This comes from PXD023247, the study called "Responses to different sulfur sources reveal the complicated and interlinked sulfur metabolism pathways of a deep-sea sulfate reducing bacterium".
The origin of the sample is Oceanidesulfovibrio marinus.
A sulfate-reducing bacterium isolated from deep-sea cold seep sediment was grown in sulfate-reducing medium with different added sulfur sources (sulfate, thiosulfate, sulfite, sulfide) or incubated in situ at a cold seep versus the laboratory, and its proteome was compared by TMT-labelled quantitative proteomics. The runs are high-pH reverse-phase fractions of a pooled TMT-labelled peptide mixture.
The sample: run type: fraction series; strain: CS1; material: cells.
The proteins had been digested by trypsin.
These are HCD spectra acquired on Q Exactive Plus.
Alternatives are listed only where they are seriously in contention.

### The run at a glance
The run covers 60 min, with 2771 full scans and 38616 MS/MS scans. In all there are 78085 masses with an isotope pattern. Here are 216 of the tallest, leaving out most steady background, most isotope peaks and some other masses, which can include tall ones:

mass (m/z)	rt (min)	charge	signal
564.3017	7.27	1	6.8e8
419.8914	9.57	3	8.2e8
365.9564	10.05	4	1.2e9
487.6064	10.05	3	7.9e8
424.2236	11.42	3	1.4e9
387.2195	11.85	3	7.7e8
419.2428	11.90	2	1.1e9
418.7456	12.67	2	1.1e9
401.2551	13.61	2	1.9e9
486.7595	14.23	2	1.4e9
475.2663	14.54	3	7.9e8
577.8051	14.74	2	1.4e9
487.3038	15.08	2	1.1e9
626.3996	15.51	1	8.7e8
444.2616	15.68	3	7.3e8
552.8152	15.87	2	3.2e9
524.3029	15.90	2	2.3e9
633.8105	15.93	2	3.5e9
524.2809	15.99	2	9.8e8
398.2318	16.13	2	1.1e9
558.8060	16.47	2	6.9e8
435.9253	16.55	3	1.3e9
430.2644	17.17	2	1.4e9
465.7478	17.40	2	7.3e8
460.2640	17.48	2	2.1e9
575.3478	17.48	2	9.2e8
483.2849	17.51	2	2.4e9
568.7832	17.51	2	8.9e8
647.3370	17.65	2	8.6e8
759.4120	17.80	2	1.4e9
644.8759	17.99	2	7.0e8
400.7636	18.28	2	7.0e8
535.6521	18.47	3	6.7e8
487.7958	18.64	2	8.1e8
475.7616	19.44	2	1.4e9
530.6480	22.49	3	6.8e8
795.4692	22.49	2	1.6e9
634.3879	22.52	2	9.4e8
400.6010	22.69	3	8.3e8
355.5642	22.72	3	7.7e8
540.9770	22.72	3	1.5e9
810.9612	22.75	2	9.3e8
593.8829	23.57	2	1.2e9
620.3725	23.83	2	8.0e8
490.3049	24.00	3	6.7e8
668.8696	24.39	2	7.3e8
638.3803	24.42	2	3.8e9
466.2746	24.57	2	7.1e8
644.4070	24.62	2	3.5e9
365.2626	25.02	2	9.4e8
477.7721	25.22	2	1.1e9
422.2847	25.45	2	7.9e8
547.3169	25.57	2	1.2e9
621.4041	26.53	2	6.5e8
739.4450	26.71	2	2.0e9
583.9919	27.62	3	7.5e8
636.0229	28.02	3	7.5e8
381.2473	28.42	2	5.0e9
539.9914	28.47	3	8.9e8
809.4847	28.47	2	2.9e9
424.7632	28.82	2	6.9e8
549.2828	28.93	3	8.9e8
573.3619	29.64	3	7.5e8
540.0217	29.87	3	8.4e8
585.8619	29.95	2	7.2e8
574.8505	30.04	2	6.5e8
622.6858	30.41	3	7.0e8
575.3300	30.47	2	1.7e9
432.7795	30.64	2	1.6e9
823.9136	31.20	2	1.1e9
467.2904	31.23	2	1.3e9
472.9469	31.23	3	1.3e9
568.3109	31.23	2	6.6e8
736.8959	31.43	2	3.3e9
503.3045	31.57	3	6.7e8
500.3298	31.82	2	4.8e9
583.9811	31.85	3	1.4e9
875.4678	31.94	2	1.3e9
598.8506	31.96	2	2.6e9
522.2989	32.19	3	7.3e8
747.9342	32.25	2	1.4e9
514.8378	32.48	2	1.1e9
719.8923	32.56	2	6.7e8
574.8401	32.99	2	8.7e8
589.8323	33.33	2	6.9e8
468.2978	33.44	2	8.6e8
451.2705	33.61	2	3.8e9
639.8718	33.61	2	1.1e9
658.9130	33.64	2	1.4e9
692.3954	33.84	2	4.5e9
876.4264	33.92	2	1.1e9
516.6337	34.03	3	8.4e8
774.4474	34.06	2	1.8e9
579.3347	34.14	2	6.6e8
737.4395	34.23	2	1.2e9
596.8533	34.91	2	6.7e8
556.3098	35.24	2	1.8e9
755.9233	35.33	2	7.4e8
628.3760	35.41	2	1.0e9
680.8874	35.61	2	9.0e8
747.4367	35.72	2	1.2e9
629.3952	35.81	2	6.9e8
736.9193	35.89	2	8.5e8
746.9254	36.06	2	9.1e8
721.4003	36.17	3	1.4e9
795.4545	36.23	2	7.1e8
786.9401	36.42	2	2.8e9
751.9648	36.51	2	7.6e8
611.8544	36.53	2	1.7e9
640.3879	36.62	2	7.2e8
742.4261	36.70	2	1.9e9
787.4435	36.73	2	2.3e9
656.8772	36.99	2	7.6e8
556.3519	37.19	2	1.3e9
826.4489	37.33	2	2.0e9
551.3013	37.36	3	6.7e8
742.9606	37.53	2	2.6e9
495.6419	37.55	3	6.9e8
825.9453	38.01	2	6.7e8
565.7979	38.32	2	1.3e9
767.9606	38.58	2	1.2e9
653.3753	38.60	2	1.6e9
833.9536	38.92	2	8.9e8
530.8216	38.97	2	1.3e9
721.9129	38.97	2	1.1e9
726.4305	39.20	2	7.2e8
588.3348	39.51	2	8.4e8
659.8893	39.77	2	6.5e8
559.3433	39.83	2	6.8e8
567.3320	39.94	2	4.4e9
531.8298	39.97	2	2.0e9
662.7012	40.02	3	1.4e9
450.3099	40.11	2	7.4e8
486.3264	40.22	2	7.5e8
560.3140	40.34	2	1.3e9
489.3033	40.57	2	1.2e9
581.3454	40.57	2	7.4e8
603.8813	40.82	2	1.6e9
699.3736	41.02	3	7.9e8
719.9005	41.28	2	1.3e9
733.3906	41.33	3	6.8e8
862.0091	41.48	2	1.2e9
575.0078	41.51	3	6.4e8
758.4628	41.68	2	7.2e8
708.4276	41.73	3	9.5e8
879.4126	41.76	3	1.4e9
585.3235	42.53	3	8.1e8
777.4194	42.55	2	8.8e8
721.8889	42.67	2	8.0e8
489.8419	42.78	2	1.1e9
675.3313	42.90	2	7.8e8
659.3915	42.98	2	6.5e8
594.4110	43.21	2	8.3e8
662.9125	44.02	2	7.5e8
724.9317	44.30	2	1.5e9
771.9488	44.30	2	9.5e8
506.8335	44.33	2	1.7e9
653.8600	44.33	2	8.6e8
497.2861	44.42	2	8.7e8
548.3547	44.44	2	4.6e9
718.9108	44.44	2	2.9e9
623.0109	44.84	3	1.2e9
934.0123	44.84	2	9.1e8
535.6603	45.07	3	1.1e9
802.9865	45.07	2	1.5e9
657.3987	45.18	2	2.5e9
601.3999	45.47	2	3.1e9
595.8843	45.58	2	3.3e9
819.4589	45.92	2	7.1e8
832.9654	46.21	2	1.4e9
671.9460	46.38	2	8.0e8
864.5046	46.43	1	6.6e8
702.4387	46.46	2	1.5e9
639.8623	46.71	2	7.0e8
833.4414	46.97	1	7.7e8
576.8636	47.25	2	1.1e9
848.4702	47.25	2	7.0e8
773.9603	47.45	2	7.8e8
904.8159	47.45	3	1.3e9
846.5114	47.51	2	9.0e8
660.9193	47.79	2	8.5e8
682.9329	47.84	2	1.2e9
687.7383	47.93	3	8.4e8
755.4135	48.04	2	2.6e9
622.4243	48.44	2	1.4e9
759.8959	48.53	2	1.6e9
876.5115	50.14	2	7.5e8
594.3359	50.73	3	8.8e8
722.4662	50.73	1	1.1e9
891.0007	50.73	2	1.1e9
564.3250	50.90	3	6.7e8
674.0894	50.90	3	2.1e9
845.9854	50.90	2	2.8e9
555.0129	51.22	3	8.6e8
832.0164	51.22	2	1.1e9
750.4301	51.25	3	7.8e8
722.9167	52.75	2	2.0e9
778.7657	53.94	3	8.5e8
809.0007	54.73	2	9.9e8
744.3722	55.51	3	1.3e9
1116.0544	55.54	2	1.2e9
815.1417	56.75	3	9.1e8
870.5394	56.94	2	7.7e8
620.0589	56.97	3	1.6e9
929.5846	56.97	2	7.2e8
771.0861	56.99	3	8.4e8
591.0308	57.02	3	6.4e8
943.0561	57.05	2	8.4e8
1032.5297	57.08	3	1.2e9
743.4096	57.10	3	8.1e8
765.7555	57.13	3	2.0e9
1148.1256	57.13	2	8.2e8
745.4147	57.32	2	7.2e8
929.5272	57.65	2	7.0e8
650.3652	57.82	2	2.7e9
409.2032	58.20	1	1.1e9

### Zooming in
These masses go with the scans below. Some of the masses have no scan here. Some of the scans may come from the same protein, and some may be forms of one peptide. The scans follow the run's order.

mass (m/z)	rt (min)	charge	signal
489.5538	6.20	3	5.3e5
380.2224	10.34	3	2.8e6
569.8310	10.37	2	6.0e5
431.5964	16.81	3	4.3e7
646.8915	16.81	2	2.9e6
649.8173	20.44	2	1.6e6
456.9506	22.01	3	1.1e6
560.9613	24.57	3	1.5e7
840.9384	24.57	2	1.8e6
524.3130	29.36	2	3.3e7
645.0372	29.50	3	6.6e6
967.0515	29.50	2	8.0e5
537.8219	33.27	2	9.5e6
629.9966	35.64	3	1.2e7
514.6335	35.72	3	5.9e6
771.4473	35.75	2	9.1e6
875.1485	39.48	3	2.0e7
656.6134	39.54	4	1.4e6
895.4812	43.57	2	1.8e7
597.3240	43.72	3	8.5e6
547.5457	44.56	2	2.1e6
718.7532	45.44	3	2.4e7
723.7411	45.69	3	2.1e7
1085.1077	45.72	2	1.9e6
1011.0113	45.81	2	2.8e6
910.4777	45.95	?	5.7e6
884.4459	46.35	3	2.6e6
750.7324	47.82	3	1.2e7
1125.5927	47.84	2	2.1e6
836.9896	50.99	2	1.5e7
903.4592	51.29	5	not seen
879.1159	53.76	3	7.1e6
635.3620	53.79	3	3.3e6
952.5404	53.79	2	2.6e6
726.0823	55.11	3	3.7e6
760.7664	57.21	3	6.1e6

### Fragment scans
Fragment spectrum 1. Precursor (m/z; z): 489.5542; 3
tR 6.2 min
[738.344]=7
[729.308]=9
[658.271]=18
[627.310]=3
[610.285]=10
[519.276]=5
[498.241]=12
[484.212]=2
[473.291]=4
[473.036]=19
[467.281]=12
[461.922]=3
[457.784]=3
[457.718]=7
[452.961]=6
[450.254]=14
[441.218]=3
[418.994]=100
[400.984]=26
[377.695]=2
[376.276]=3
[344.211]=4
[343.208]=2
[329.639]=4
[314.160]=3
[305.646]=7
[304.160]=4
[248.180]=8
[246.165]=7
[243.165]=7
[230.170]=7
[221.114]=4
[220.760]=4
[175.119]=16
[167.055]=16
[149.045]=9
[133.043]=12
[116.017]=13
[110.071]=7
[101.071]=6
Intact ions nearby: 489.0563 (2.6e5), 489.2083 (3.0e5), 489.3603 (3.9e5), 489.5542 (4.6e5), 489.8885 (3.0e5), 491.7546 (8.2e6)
Match: (+229.16)-GYC(+57.02)QAC(+57.02)GHER
Certainty: confident
Explained peaks: 658.271 = y5 | 175.119 = y1 | 450.254 = b2 | 498.241 = y4 | 133.043 = imm(C(cam)) | 610.285 = b3 | 729.308 = y6 | 230.170 = whole tag | 110.071 = imm(H) | 738.344 = b4 | 101.071 = imm(Q) | 221.114 = y3 2+ | 304.160 = y2 | 329.639 = y5 2+ | 441.218 = y3

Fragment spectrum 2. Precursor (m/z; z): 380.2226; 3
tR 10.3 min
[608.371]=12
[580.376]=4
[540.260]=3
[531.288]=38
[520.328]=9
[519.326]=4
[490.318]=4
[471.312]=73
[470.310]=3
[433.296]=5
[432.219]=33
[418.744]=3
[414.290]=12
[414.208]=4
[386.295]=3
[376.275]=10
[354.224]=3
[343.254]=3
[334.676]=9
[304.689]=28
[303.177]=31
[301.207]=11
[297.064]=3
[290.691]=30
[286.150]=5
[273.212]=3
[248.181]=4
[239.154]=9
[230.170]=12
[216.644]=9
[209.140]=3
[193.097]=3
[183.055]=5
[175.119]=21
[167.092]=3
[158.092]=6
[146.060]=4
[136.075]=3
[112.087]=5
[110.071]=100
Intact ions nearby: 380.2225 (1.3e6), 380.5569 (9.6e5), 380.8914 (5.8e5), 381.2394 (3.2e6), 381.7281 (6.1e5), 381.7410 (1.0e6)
Match: (+229.16)-ALGHVEQR
Certainty: confident
Explained peaks: 110.071 = imm(H) | 471.312 = b3 | 531.288 = y4 | 432.219 = y3 | 303.177 = y2 | 304.689 = b4 2+ | 175.119 = y1 | 230.170 = whole tag | 414.290 = b2 | 608.371 = b4 | 301.207 = b1 | 334.676 = y5 2+ | 158.092 = y1-NH3 | 286.150 = y2-NH3 | 112.087 = imm(R-NH3) | 580.376 = a4 | 414.208 = y3-H2O | 273.212 = a1 | 418.744 = b6 2+ | 354.224 = b5 2+ | 386.295 = a2

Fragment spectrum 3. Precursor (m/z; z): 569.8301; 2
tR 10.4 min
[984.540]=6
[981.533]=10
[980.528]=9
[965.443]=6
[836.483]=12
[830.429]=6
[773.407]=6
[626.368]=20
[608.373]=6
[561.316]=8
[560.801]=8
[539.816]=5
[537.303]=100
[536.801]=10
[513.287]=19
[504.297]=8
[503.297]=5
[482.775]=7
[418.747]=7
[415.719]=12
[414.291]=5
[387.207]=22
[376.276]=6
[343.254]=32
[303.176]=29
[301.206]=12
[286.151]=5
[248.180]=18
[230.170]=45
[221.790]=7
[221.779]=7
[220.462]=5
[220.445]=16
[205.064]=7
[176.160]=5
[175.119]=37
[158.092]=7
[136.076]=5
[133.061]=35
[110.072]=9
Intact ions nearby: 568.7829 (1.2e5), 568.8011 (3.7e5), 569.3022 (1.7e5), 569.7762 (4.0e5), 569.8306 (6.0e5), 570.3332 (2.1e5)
The same neutral mass as scan 2, in a different charge state and at about the same time. Shared peaks include that scan's b1, b2, b4, b6 2+, y1 and y2.
Match: (+229.16)-ALGHVEQR
Certainty: confident
Explained peaks: 230.170 = whole tag | 175.119 = y1 | 303.176 = y2 | 836.483 = b6 | 301.206 = b1 | 110.072 = imm(H) | 561.316 = precursor-NH3 2+ | 482.775 = b7 2+ | 418.747 = b6 2+ | 158.092 = y1-NH3 | 608.373 = b4 | 414.291 = b2 | 286.151 = y2-NH3

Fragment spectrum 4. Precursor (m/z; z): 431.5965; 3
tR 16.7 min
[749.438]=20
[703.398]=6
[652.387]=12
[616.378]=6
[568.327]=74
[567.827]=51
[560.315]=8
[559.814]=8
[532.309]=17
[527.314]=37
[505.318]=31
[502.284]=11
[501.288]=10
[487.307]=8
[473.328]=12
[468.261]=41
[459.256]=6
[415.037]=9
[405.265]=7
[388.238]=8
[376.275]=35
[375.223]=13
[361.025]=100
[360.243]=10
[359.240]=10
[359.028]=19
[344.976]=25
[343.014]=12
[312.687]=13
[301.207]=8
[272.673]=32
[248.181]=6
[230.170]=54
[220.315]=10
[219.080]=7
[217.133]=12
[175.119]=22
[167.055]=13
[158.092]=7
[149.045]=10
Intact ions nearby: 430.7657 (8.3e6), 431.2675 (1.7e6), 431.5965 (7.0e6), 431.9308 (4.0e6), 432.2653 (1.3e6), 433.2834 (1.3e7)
Match: (+229.16)-ASRPFEK(+229.16)
Certainty: confident
Explained peaks: 230.170 = whole tag | 527.314 = b3-NH3 | 376.275 = y1 | 272.673 = b3 2+ | 505.318 = y2 | 749.438 = y4 | 312.687 = b4-NH3 2+ | 375.223 = y4 2+ | 652.387 = y3 | 360.243 = a2 | 388.238 = b2 | 487.307 = y2-H2O | 301.207 = b1 | 459.256 = b6 2+

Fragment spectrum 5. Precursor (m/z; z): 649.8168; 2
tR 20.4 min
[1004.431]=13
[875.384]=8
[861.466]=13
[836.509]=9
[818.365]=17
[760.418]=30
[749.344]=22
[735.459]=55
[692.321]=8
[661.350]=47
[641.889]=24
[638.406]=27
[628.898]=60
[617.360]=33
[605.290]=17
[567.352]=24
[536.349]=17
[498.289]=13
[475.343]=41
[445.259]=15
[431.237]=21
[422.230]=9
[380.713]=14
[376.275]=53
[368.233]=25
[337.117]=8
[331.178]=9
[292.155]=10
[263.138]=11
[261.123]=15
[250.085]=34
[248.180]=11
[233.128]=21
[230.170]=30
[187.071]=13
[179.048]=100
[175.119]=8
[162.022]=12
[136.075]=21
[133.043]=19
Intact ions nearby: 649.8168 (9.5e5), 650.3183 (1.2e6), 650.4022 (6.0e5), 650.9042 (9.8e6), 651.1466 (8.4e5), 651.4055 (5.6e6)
Match: (+229.16)-GPNYVTTSAC(+57.02)
Certainty: confident
Explained peaks: 179.048 = y1 | 661.350 = b4 | 250.085 = y2 | 230.170 = whole tag | 760.418 = b5 | 136.075 = imm(Y) | 133.043 = imm(C(cam)) | 498.289 = b3 | 861.466 = b6 | 337.117 = y3

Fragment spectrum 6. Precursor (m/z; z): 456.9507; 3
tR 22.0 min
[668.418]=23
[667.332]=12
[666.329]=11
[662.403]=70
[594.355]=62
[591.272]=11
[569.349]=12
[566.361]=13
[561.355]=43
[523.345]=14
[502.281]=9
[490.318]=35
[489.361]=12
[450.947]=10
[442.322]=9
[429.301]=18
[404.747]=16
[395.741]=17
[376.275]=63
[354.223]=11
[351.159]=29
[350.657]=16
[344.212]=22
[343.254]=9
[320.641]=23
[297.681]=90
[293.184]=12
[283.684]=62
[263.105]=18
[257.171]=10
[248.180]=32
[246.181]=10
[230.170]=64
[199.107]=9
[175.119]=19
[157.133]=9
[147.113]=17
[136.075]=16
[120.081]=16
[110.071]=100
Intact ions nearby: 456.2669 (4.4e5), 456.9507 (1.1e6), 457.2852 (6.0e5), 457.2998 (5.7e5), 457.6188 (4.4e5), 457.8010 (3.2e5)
Match: (+229.16)-NLHITANK(+229.16)
Certainty: confident
Explained peaks: 110.071 = imm(H) | 297.681 = b3 2+ | 662.403 = y4 | 230.170 = whole tag | 376.275 = y1 | 594.355 = b3 | 561.355 = y3 | 490.318 = y2 | 344.212 = b1 | 429.301 = a2 | 395.741 = b5-H2O 2+ | 404.747 = b5 2+ | 566.361 = a3 | 354.223 = b4 2+ | 450.947 = precursor-H2O 3+

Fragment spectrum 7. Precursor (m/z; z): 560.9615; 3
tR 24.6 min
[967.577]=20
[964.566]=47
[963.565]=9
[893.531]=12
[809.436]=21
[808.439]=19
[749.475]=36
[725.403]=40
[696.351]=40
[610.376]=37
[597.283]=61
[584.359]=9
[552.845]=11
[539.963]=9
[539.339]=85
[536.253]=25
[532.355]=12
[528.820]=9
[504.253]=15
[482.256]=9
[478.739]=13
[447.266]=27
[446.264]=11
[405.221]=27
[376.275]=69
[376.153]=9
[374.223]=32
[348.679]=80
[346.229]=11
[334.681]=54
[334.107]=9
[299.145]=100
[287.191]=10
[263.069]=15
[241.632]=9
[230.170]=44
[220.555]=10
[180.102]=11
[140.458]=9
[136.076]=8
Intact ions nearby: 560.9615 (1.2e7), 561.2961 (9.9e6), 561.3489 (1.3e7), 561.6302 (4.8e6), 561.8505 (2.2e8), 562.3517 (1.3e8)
Match: (+229.16)-DHDVLM(+15.99)DAYK(+229.16)
Certainty: confident
Explained peaks: 299.145 = b3 2+ | 539.339 = y2 | 348.679 = b4 2+ | 376.275 = y1 | 597.283 = b3 | 230.170 = whole tag | 696.351 = b4 | 725.403 = y4 | 610.376 = y3 | 405.221 = b5 2+ | 536.253 = b7 2+ | 809.436 = b5 | 808.439 = y5-CH4SO | 263.069 = internal M(+15.99)D | 478.739 = b6 2+ | 482.256 = b2 | 241.632 = b2 2+ | 376.153 = internal LM(+15.99)D | 334.107 = internal M(+15.99)DA | 136.076 = imm(Y)

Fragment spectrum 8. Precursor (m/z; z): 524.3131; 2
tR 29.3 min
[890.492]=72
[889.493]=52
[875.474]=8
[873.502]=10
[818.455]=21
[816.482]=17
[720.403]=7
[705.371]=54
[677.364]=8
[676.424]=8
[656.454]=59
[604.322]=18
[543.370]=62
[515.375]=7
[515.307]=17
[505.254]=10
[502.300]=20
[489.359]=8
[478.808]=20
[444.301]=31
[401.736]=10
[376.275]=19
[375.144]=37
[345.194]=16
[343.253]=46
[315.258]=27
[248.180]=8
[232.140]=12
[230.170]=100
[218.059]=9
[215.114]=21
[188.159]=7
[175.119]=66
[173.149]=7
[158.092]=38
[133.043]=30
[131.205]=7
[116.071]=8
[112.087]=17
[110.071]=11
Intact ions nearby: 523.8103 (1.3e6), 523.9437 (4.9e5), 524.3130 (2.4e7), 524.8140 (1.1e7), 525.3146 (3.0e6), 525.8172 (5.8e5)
Match: (+229.16)-LTVIC(+57.02)GR
Certainty: confident
Explained peaks: 230.170 = whole tag | 175.119 = y1 | 543.370 = b3 | 656.454 = b4 | 705.371 = y6 | 343.253 = b1 | 158.092 = y1-NH3 | 375.144 = y3-NH3 | 444.301 = b2 | 133.043 = imm(C(cam)) | 315.258 = a1 | 215.114 = y2-NH3 | 604.322 = y5 | 515.307 = precursor-H2O 2+ | 816.482 = b5 | 112.087 = imm(R-NH3) | 232.140 = y2 | 505.254 = y4 | 873.502 = b6 | 218.059 = internal C(+57.02)G | 515.375 = a3

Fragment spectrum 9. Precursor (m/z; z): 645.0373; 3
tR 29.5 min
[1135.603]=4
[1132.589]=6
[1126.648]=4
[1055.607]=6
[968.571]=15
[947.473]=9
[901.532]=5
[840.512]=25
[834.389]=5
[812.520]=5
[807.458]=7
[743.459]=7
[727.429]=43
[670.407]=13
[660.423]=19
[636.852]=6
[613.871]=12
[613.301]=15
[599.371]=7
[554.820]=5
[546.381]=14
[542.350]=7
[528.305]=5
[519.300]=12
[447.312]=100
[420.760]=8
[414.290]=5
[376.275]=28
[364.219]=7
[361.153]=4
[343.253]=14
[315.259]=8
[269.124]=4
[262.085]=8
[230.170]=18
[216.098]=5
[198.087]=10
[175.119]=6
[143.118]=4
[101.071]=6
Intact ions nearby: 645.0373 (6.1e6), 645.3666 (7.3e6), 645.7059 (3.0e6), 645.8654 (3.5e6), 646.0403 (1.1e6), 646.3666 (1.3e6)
Match: (+229.16)-LAQGAGIQSAM(+15.99)NVAK(+229.16)
Certainty: confident
Explained peaks: 447.312 = y2 | 727.429 = b6 | 376.275 = y1 | 840.512 = b7 | 660.423 = y4 | 230.170 = whole tag | 968.571 = b8 | 546.381 = y3 | 343.253 = b1 | 670.407 = b5 | 198.087 = internal QS-H2O | 262.085 = internal M(+15.99)N | 315.259 = a1 | 743.459 = y5-CH4SO | 807.458 = y5 | 542.350 = b3 | 599.371 = b4 | 1055.607 = b9 | 101.071 = imm(Q) | 901.532 = y7-CH4SO | 414.290 = b2 | 812.520 = a7 | 216.098 = internal QS | 1126.648 = b10 | 361.153 = internal M(+15.99)NV

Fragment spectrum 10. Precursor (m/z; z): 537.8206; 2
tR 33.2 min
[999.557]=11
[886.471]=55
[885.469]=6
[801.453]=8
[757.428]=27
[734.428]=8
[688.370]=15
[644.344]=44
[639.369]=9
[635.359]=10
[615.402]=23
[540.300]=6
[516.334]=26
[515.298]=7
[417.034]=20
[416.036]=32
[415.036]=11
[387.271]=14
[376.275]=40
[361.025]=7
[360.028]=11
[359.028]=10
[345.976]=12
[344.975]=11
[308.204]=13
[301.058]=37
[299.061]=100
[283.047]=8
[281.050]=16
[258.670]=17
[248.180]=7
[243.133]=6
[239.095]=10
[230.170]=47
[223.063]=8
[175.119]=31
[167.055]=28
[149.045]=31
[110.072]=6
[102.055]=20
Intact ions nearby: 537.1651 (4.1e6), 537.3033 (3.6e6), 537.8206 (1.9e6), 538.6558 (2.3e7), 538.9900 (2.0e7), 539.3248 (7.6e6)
Match: (+229.16)-TIEN(+0.98)LVR
Certainty: unlikely
Runners-up: (+229.16)-DLTEIVR, unlikely; (+229.16)-EDITLVR, unlikely
The evidence is split between these peptides.
Explained peaks, taking the likeliest candidate: 230.170 = whole tag | 175.119 = y1 | 102.055 = imm(E) | 688.370 = b4 | 387.271 = y3 | 801.453 = b5

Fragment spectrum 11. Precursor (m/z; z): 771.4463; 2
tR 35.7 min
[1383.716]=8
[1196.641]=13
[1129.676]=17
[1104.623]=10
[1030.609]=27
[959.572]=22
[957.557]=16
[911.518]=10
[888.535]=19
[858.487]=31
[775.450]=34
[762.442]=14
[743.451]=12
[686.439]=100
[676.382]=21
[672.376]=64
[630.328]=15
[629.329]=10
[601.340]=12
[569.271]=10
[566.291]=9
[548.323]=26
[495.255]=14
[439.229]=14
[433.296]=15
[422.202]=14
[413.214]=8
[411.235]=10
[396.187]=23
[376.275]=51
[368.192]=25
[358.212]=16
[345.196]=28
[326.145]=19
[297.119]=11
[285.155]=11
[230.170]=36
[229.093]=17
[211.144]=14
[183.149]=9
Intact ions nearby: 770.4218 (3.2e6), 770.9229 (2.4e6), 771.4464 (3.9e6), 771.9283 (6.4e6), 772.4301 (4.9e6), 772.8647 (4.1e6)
Match: QGAGVVAAIVQGDK(+229.16)
Certainty: confident
Explained peaks: 376.275 = y1 | 230.170 = whole tag | 775.450 = y5 | 1030.609 = y8 | 548.323 = y3 | 396.187 = b5-NH3 | 959.572 = y7 | 676.382 = y4 | 888.535 = y6 | 1129.676 = y9 | 762.442 = precursor-H2O 2+ | 495.255 = b6-NH3 | 285.155 = internal VQG | 297.119 = b4-NH3 | 566.291 = b7-NH3 | 413.214 = b5

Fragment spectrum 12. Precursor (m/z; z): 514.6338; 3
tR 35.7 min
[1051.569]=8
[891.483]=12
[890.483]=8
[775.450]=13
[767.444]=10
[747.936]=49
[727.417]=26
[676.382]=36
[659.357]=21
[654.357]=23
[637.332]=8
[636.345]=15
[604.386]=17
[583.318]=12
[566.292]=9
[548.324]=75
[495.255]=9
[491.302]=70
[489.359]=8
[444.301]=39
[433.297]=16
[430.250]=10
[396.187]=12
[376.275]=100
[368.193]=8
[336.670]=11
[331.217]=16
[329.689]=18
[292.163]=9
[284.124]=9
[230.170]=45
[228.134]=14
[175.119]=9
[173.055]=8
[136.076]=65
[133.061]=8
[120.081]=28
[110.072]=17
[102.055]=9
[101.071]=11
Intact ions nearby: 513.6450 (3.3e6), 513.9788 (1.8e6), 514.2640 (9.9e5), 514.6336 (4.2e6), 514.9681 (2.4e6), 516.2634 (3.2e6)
Same neutral mass as scan 11, in a different charge state and at about the same time. Shared peaks include scan 11's y1, y3, y4 and y5.
Match: QGAGVVAAIVQGDK(+229.16)
Certainty: confident
Explained peaks: 376.275 = y1 | 548.324 = y3 | 491.302 = y2 | 230.170 = whole tag | 676.382 = y4 | 654.357 = b8 | 659.357 = y4-NH3 | 329.689 = y4-H2O 2+ | 636.345 = b8-H2O | 228.134 = internal VQ | 775.450 = y5 | 583.318 = b7 | 396.187 = b5-NH3 | 101.071 = a1 | 767.444 = b9 | 566.292 = b7-NH3 | 495.255 = b6-NH3 | 637.332 = b8-NH3 | 173.055 = internal GD

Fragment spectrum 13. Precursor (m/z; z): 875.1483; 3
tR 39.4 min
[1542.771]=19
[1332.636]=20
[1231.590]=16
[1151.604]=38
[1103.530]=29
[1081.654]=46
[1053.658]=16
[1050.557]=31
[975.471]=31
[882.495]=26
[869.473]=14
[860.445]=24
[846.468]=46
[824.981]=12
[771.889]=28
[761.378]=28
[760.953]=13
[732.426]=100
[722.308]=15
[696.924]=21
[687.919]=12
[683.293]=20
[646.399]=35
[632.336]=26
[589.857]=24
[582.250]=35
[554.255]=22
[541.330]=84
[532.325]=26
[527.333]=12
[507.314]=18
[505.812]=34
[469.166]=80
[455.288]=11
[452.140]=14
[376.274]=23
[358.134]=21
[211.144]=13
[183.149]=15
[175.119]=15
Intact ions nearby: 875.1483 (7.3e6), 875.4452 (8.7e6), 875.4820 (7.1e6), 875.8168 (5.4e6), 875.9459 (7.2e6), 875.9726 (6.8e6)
Match: (+229.16)-RPELLATAPLTQQDVESLQER
Certainty: confident
Explained peaks: 541.330 = b8 2+ | 1081.654 = b8 | 646.399 = b10 2+ | 505.812 = b7 2+ | 975.471 = y8 | 1103.530 = y9 | 771.889 = y13 2+ | 761.378 = y6 | 632.336 = y5 | 882.495 = b14 2+ | 532.325 = b8-H2O 2+ | 860.445 = y7 | 589.857 = b9 2+ | 696.924 = b11 2+ | 1332.636 = y11 | 1542.771 = y13 | 1231.590 = y10 | 1053.658 = a8 | 175.119 = y1 | 183.149 = internal PL-CO | 869.473 = precursor-NH3 3+ | 760.953 = b12 2+ | 211.144 = internal PL | 687.919 = b11-H2O 2+ | 824.981 = b13 2+ | 455.288 = b6 2+

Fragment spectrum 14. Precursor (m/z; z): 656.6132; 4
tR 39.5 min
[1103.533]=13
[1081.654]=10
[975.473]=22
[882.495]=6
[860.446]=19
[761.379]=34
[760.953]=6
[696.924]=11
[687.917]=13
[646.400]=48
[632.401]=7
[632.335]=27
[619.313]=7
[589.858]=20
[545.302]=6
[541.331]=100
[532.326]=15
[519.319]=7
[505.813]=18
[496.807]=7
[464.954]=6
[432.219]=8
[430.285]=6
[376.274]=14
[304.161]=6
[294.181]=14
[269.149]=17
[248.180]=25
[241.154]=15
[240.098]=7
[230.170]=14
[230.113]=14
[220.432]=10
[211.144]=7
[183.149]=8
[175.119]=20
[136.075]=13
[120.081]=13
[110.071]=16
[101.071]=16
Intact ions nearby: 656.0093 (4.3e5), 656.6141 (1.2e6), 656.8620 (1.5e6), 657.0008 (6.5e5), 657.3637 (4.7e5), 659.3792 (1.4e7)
Same neutral mass as scan 13, at another charge and at about the same time. Shared peaks include scan 13's b12 2+, b14 2+, y1, y5, y6, y7, y8 and y9.
Match: (+229.16)-RPELLATAPLTQQDVESLQER
Certainty: confident
Explained peaks: 541.331 = b8 2+ | 646.400 = b10 2+ | 761.379 = y6 | 632.335 = y5 | 975.473 = y8 | 589.858 = b9 2+ | 175.119 = y1 | 860.446 = y7 | 505.813 = b7 2+ | 101.071 = imm(Q) | 532.326 = b8-H2O 2+ | 230.113 = internal TQ | 230.170 = whole tag | 687.917 = b11-H2O 2+ | 1103.533 = y9 | 696.924 = b11 2+ | 1081.654 = b8 | 183.149 = internal PL-CO | 432.219 = y3 | 496.807 = b7-H2O 2+ | 211.144 = internal PL | 882.495 = b14 2+ | 304.161 = y2 | 760.953 = b12 2+ | 545.302 = y4

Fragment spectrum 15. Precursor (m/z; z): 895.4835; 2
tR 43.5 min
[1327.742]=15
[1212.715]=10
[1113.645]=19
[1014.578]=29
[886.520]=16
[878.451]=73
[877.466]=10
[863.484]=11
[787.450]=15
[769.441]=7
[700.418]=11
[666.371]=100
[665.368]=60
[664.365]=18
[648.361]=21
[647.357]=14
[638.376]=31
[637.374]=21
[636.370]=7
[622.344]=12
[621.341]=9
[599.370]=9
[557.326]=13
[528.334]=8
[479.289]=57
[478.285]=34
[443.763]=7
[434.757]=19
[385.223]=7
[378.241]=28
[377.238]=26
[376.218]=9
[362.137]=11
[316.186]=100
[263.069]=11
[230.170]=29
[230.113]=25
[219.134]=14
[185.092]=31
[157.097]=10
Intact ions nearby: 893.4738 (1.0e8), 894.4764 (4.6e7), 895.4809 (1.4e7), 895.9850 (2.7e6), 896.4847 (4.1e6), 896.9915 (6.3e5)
Match: (+229.16)-GLQATSVQVVDM(+15.99)PSL
Certainty: confident
Explained peaks: 316.186 = y3 | 230.170 = whole tag | 1014.578 = b8 | 1113.645 = b9 | 886.520 = b7 | 1327.742 = b11 | 787.450 = b6 | 219.134 = y2 | 362.137 = internal VDM(+15.99) | 863.484 = precursor-CH4SO 2+ | 700.418 = b5 | 1212.715 = b10 | 599.370 = b4 | 528.334 = b3 | 769.441 = b6-H2O

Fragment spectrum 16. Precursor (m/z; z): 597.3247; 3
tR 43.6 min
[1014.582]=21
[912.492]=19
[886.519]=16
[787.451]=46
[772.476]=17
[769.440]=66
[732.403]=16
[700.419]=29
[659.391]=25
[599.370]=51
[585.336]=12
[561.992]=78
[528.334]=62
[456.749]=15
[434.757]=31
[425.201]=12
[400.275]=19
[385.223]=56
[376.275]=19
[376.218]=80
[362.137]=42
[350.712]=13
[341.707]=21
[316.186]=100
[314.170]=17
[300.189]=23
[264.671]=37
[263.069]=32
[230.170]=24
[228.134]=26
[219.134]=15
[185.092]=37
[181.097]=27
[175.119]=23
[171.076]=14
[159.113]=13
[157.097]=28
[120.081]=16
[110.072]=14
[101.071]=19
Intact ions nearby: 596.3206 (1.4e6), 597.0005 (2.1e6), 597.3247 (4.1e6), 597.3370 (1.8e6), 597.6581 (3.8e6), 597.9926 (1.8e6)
Same neutral mass as scan 15, at another charge and at about the same time. The peaks in common include that scan's b3, b4, b5, b6, b7, b8, y2 and y3.
Match: (+229.16)-GLQATSVQVVDM(+15.99)PSL
Certainty: confident
Explained peaks: 316.186 = y3 | 769.440 = b6-H2O | 528.334 = b3 | 599.370 = b4 | 787.451 = b6 | 362.137 = internal VDM(+15.99) | 700.419 = b5 | 230.170 = whole tag | 1014.582 = b8 | 400.275 = b2 | 101.071 = imm(Q) | 314.170 = internal VVD | 886.519 = b7 | 219.134 = y2

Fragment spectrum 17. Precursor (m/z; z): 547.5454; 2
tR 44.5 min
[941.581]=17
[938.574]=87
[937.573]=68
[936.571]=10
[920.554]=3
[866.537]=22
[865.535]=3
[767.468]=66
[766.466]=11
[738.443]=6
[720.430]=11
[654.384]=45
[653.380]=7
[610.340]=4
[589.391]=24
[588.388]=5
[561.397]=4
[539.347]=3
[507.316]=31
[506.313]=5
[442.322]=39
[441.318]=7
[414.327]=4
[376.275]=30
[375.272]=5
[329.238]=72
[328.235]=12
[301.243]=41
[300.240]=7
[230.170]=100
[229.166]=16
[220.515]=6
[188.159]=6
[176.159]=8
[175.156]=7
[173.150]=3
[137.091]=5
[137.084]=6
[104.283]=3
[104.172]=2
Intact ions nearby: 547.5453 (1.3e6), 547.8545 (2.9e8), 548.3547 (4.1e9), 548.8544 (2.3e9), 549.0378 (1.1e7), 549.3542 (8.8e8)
Match: no reliable match

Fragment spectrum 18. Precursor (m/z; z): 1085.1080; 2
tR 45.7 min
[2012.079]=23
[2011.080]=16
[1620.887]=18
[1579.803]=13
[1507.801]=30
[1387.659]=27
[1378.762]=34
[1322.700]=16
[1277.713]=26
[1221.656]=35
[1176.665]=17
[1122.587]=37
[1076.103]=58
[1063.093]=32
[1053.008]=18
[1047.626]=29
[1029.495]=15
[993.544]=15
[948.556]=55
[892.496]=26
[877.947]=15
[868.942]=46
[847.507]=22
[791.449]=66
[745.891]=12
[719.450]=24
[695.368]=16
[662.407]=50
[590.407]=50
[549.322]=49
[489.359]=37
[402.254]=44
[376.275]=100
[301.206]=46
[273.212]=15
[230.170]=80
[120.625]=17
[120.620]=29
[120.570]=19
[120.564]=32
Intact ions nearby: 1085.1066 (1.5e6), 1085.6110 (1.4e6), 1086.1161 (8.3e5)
Match: (+229.16)-ATFLETTEVTQETLK(+229.16)
Certainty: confident
Explained peaks: 376.275 = y1 | 230.170 = whole tag | 791.449 = b5 | 1076.103 = precursor-H2O 2+ | 948.556 = y6 | 590.407 = y3 | 662.407 = b4 | 549.322 = b3 | 301.206 = b1 | 402.254 = b2 | 489.359 = y2 | 1122.587 = b8 | 1221.656 = b9 | 1378.762 = y10 | 1507.801 = y11 | 1047.626 = y7 | 892.496 = b6 | 1277.713 = y9 | 719.450 = y4 | 847.507 = y5 | 1620.887 = y12 | 1176.665 = y8 | 1322.700 = b10 | 993.544 = b7 | 273.212 = a1 | 1579.803 = b12 | 745.891 = y11-NH3 2+

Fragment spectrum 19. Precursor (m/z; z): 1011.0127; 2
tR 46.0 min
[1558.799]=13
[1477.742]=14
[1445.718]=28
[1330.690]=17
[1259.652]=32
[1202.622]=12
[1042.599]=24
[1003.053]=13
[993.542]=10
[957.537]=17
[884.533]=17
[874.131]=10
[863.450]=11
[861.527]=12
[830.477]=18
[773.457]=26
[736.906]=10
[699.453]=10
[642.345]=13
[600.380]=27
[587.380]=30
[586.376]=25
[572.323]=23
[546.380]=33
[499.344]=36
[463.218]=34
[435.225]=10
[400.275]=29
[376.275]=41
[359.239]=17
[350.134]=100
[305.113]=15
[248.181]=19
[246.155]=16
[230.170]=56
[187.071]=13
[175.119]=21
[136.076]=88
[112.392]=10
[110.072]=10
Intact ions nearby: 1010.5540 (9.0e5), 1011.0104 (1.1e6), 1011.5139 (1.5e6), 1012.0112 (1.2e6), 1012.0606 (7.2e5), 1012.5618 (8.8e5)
Match: DAYILDAGC(+57.02)GTGQVGALLAR
Certainty: confident
Explained peaks: 350.134 = b3 | 136.076 = imm(Y) | 463.218 = b4 | 1259.652 = y13 | 1445.718 = y15 | 600.380 = y6 | 1042.599 = y11 | 175.119 = y1 | 884.533 = y9 | 359.239 = y3 | 1330.690 = y14 | 246.155 = y2 | 1558.799 = y16 | 187.071 = b2 | 1202.622 = y12 | 699.453 = y7 | 435.225 = a4

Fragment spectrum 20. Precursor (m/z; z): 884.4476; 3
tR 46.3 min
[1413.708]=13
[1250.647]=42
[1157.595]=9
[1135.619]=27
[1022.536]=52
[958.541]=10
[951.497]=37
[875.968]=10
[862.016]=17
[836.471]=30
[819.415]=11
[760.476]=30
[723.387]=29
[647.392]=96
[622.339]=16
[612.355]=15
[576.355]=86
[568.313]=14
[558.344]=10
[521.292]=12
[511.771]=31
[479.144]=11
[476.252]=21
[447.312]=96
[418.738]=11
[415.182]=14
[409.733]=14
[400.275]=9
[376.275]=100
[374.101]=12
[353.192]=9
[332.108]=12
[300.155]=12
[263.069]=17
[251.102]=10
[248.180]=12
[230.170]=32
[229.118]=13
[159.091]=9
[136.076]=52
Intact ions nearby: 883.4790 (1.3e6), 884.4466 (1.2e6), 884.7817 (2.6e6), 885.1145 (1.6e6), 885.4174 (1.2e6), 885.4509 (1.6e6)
Match: (+229.16)-AGYTTIDALDYSEDM(+15.99)LAEAK(+229.16)
Certainty: confident
Explained peaks: 376.275 = y1 | 647.392 = y4 | 447.312 = y2 | 576.355 = y3 | 136.076 = imm(Y) | 1022.536 = b8 | 1250.647 = b10 | 951.497 = b7 | 230.170 = whole tag | 511.771 = y7 2+ | 836.471 = b6 | 760.476 = y5 | 723.387 = b5 | 1135.619 = b9 | 263.069 = internal DM(+15.99) | 622.339 = b4 | 415.182 = internal DALD | 1413.708 = b11 | 229.118 = internal ID | 521.292 = b3 | 332.108 = internal SED | 300.155 = internal IDA | 479.144 = internal SEDM(+15.99) | 558.344 = y3-H2O | 958.541 = y7-CH4SO | 251.102 = internal YS

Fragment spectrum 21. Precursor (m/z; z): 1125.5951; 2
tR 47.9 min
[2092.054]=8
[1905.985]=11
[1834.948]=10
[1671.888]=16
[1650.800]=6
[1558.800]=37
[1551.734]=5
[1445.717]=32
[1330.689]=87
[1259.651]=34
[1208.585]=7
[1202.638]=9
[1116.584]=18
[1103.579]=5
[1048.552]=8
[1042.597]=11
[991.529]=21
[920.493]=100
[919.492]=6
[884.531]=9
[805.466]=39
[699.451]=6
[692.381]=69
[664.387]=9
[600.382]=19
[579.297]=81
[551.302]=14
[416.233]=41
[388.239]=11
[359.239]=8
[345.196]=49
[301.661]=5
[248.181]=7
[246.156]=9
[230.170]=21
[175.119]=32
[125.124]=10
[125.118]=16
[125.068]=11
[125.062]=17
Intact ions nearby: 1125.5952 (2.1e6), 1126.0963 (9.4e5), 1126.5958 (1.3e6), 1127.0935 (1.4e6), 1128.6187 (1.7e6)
Against scan 19, this peptide measures about 229.16 Da heavier. Recurring here: scan 19's y7, y9, y11, y12, y13, y14, y15 and y16. Shifted by that mass: scan 19's b2 to 416.233, b3 to 579.297, b4 to 692.381.
Match: (+229.16)-DAYILDAGC(+57.02)GTGQVGALLAR
Certainty: confident
Explained peaks: 920.493 = b6 | 1330.689 = y14 | 579.297 = b3 | 692.381 = b4 | 345.196 = b1 | 416.233 = b2 | 805.466 = b5 | 1558.800 = y16 | 1259.651 = y13 | 1445.717 = y15 | 175.119 = y1 | 991.529 = b7 | 230.170 = whole tag | 600.382 = y6 | 1116.584 = precursor-H2O 2+ | 1671.888 = y17 | 551.302 = a3 | 388.239 = a2 | 1042.597 = y11 | 1905.985 = y19 | 1834.948 = y18 | 246.156 = y2 | 1202.638 = y12 | 884.531 = y9 | 664.387 = a4 | 1048.552 = b8 | 359.239 = y3 | 1208.585 = b9 | 699.451 = y7 | 1650.800 = b14 | 1551.734 = b13

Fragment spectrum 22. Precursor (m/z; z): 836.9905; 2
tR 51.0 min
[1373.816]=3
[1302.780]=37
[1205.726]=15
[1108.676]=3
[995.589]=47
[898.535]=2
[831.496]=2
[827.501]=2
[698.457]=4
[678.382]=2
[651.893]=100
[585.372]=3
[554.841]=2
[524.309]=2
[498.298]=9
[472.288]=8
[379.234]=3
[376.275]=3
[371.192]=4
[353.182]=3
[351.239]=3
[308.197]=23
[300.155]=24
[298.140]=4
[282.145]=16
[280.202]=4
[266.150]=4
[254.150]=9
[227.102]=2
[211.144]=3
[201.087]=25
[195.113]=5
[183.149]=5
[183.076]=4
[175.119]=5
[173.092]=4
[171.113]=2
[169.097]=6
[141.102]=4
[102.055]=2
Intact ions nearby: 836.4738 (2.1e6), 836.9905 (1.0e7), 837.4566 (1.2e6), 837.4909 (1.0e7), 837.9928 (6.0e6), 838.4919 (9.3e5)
Match: EAVAPPIPAELLPTVR
Certainty: confident
Explained peaks: 651.893 = y12 2+ | 995.589 = y9 | 1302.780 = y12 | 201.087 = b2 | 300.155 = b3 | 308.197 = internal PPI | 282.145 = b3-H2O | 1205.726 = y11 | 498.298 = y9 2+ | 472.288 = y4 | 169.097 = internal AP | 183.149 = internal PI-CO | 175.119 = y1 | 195.113 = internal PP | 173.092 = a2 | 266.150 = internal APP | 698.457 = y6 | 298.140 = internal PAE | 183.076 = b2-H2O | 371.192 = b4 | 141.102 = internal AP-CO | 1373.816 = y13 | 379.234 = internal APPI | 211.144 = internal PI | 353.182 = b4-H2O | 585.372 = y5 | 1108.676 = y10 | 102.055 = a1 | 678.382 = b7 | 898.535 = y8 | 827.501 = y7 | 171.113 = internal AV | 554.841 = y10 2+ | 524.309 = internal PAELL

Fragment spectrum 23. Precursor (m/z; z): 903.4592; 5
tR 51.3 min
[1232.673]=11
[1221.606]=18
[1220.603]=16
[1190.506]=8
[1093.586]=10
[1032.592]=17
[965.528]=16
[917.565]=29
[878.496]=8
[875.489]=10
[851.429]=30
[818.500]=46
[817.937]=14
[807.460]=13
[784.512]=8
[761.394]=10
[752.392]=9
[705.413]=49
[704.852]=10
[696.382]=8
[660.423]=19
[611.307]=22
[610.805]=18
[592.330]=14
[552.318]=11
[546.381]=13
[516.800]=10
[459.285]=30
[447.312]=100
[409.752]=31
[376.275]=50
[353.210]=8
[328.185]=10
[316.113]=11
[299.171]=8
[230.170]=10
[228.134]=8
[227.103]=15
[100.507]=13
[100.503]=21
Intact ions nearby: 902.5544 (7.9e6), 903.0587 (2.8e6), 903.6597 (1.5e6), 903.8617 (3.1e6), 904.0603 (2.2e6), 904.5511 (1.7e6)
Against scan 9, this peptide measures about 2580.17 Da heavier. Shared peaks include scan 9's y1, y2, y3, y4 and y5.
Match: (+229.16)-ASGFLLVDAESGDTEYVNNEQNLNLAQGAGIQSAM(+15.99)NVAK(+229.16)
Certainty: probable
Explained peaks: 447.312 = y2 | 376.275 = y1 | 705.413 = b5 | 818.500 = b6 | 917.565 = b7 | 660.423 = y4 | 1032.592 = b8 | 965.528 = y7 | 592.330 = b4 | 807.460 = y5 | 546.381 = y3 | 316.113 = internal DAE | 1232.673 = b10 | 230.170 = whole tag | 1093.586 = y8 | 328.185 = internal LVD | 696.382 = y12 2+ | 299.171 = internal NLA | 878.496 = y6 | 228.134 = internal NL

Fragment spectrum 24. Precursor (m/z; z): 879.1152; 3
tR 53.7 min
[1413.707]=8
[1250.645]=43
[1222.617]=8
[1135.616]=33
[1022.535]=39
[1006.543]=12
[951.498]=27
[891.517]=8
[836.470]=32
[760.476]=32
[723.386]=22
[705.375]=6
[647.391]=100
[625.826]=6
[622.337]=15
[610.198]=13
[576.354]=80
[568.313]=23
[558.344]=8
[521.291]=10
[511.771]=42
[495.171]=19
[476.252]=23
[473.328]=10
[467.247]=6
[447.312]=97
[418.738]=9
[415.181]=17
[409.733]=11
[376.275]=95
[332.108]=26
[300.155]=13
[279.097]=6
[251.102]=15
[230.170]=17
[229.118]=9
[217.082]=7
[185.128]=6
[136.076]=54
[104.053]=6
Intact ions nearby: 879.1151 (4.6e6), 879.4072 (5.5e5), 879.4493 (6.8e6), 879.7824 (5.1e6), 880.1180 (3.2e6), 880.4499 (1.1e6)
Compared with scan 20, the neutral mass is about 16.00 Da lighter. The peaks in common include scan 20's b9, b10, b11, y1, y2, y3, y4 and y5.
Match: (+229.16)-AGYTTIDALDYSEDMLAEAK(+229.16)
Certainty: confident
Explained peaks: 647.391 = y4 | 447.312 = y2 | 376.275 = y1 | 576.354 = y3 | 136.076 = imm(Y) | 1250.645 = b10 | 1022.535 = b8 | 1135.616 = b9 | 836.470 = b6 | 760.476 = y5 | 951.498 = b7 | 332.108 = internal SED | 723.386 = b5 | 495.171 = internal DYSE | 415.181 = internal DALD | 230.170 = whole tag | 622.337 = b4 | 251.102 = internal YS | 300.155 = internal IDA | 1006.543 = y7 | 521.291 = b3 | 229.118 = internal ID | 891.517 = y6 | 1413.707 = b11 | 1222.617 = y9 | 558.344 = y3-H2O | 217.082 = internal SE | 279.097 = internal DY | 705.375 = b5-H2O | 104.053 = imm(M) | 185.128 = internal AL

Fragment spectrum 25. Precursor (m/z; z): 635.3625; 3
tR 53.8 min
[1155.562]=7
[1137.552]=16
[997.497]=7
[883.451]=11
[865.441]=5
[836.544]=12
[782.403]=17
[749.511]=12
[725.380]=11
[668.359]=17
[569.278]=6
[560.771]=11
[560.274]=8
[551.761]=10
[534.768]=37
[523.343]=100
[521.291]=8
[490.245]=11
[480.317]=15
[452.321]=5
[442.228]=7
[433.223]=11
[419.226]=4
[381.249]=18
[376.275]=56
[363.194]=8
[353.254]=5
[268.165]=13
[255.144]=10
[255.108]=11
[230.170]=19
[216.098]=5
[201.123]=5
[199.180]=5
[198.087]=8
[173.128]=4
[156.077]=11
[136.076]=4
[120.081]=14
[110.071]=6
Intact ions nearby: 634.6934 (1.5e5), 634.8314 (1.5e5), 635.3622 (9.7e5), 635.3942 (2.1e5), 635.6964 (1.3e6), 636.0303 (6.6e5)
Match: (+229.16)-SFGFGGTNASLLFK(+229.16)
Certainty: confident
Explained peaks: 523.343 = y2 | 376.275 = y1 | 230.170 = whole tag | 782.403 = b6 | 668.359 = b4 | 1137.552 = b10-H2O | 120.081 = imm(F) | 836.544 = y5 | 749.511 = y4 | 883.451 = b7 | 725.380 = b5 | 521.291 = b3 | 198.087 = internal TN-H2O | 1155.562 = b10 | 997.497 = b8 | 865.441 = b7-H2O | 201.123 = internal SL | 216.098 = internal TN | 173.128 = internal SL-CO

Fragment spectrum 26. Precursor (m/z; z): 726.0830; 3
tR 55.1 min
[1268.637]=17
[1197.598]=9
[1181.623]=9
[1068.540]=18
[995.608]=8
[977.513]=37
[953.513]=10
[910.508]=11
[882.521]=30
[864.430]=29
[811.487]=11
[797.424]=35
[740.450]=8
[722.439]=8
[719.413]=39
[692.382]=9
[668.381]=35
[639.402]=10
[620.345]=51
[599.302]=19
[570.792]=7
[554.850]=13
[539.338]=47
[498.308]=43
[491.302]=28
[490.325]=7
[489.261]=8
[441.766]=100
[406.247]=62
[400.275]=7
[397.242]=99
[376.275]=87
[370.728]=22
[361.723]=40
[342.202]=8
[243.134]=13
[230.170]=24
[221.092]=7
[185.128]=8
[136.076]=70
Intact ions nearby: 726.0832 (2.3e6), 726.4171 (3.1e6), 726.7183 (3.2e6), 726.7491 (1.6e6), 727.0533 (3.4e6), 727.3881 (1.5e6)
Match: (+229.16)-VAPAATAAILDAYVEDK(+229.16)
Certainty: confident
Explained peaks: 376.275 = y1 | 136.076 = imm(Y) | 620.345 = y3 | 719.413 = y4 | 882.521 = b8 | 491.302 = y2 | 230.170 = whole tag | 1068.540 = y7 | 811.487 = b7 | 953.513 = y6 | 639.402 = b5 | 1181.623 = y8 | 995.608 = b9 | 740.450 = b6 | 722.439 = b6-H2O | 342.202 = internal ILD | 400.275 = b2

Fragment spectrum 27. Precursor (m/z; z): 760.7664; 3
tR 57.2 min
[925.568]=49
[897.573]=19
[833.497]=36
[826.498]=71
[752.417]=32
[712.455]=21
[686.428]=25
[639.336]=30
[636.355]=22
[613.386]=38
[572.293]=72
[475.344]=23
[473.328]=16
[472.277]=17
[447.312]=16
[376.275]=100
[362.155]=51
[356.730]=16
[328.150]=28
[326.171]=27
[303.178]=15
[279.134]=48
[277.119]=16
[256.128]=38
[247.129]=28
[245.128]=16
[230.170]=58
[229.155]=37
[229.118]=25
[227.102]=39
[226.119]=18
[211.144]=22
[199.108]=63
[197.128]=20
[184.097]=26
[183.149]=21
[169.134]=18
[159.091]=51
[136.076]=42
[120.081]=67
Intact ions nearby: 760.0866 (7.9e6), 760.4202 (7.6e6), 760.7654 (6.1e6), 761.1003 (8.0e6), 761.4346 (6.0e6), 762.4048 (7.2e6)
Match: no reliable match

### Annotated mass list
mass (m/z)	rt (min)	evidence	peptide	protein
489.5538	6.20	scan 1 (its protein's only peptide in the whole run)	(+229.16)-GYC(+57.02)QAC(+57.02)GHER	PilZ domain-containing protein (A0A6P1ZQH2) (rests on one peptide)
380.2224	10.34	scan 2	(+229.16)-ALGHVEQR	trmD
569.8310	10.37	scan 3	(+229.16)-ALGHVEQR	trmD
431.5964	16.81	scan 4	(+229.16)-ASRPFEK(+229.16)	fabF
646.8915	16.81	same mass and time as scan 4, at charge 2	(+229.16)-ASRPFEK(+229.16)	fabF
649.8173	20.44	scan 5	(+229.16)-GPNYVTTSAC(+57.02)	fabF
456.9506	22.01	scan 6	(+229.16)-NLHITANK(+229.16)	fabF
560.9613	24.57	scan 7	(+229.16)-DHDVLM(+15.99)DAYK(+229.16)	Class I SAM-dependent methyltransferase (A0ABX6NLR6)
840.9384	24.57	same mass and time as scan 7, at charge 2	(+229.16)-DHDVLM(+15.99)DAYK(+229.16)	Class I SAM-dependent methyltransferase (A0ABX6NLR6)
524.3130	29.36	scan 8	(+229.16)-LTVIC(+57.02)GR	trmD
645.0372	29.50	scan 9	(+229.16)-LAQGAGIQSAM(+15.99)NVAK(+229.16)	Dinitrogenase iron-molybdenum cofactor biosynthesis protein (A0A6P1ZC03)
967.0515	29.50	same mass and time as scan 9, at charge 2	(+229.16)-LAQGAGIQSAM(+15.99)NVAK(+229.16)	Dinitrogenase iron-molybdenum cofactor biosynthesis protein (A0A6P1ZC03)
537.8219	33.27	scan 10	(+229.16)-TIEN(+0.98)LVR (only a guess)	HPF/RaiA family ribosome-associated protein (A0A6P1ZBH0), if the peptide is right
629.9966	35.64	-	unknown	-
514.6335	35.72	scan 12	QGAGVVAAIVQGDK(+229.16)	HPF/RaiA family ribosome-associated protein (A0A6P1ZBH0)
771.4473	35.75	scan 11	QGAGVVAAIVQGDK(+229.16)	HPF/RaiA family ribosome-associated protein (A0A6P1ZBH0)
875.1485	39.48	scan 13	(+229.16)-RPELLATAPLTQQDVESLQER	trmD
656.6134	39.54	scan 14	(+229.16)-RPELLATAPLTQQDVESLQER	trmD
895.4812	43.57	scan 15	(+229.16)-GLQATSVQVVDM(+15.99)PSL	HPF/RaiA family ribosome-associated protein (A0A6P1ZBH0)
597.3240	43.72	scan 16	(+229.16)-GLQATSVQVVDM(+15.99)PSL	HPF/RaiA family ribosome-associated protein (A0A6P1ZBH0)
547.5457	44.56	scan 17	unknown	-
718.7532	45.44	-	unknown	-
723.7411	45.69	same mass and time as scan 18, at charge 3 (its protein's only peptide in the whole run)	(+229.16)-ATFLETTEVTQETLK(+229.16)	NADH-quinone oxidoreductase subunit C (A0A6P1ZKU9) (rests on one peptide)
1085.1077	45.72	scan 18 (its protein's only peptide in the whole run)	(+229.16)-ATFLETTEVTQETLK(+229.16)	NADH-quinone oxidoreductase subunit C (A0A6P1ZKU9) (rests on one peptide)
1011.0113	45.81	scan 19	DAYILDAGC(+57.02)GTGQVGALLAR	Class I SAM-dependent methyltransferase (A0ABX6NLR6)
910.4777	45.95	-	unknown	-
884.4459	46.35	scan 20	(+229.16)-AGYTTIDALDYSEDM(+15.99)LAEAK(+229.16)	Class I SAM-dependent methyltransferase (A0ABX6NLR6)
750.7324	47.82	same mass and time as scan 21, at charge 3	(+229.16)-DAYILDAGC(+57.02)GTGQVGALLAR	Class I SAM-dependent methyltransferase (A0ABX6NLR6)
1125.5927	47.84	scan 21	(+229.16)-DAYILDAGC(+57.02)GTGQVGALLAR	Class I SAM-dependent methyltransferase (A0ABX6NLR6)
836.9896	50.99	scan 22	EAVAPPIPAELLPTVR	HPF/RaiA family ribosome-associated protein (A0A6P1ZBH0)
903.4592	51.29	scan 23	(+229.16)-ASGFLLVDAESGDTEYVNNEQNLNLAQGAGIQSAM(+15.99)NVAK(+229.16)	Dinitrogenase iron-molybdenum cofactor biosynthesis protein (A0A6P1ZC03)
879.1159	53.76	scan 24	(+229.16)-AGYTTIDALDYSEDMLAEAK(+229.16)	Class I SAM-dependent methyltransferase (A0ABX6NLR6)
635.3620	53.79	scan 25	(+229.16)-SFGFGGTNASLLFK(+229.16)	fabF
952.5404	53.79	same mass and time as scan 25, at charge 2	(+229.16)-SFGFGGTNASLLFK(+229.16)	fabF
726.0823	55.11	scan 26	(+229.16)-VAPAATAAILDAYVEDK(+229.16)	Class I SAM-dependent methyltransferase (A0ABX6NLR6)
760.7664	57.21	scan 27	unknown	-

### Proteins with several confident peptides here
- Scans 2, 3, 8, 13 and 14: 3 peptides of tRNA (guanine-N(1)-)-methyltransferase (trmD, A0ABX6NHV9). These scans cover residues 70-77, 107-113 and 224-244 of its 452 residues.
- Scans 4, 5, 6 and 25: 4 peptides of 3-oxoacyl-[acyl-carrier-protein] synthase 2 (fabF, A0ABX6NFX6). These scans cover residues 154-163, 218-224, 328-335 and 396-409 of its 413 residues.
- Scans 7, 19, 20, 21, 24 and 26: 4 peptides of Class I SAM-dependent methyltransferase (E8L03_19635, A0ABX6NLR6). These scans cover residues 14-23 and 39-95 of its 205 residues.
- Scans 9 and 23: 2 peptides of Dinitrogenase iron-molybdenum cofactor biosynthesis protein (DQK91_17270, A0A6P1ZC03). These scans cover residues 23-61 of its 119 residues.
- Scans 11, 12, 15, 16 and 22: 3 peptides of HPF/RaiA family ribosome-associated protein (DQK91_18340, A0A6P1ZBH0). These scans cover residues 76-91 and 161-189 of its 189 residues. Scan 10 may belong here too.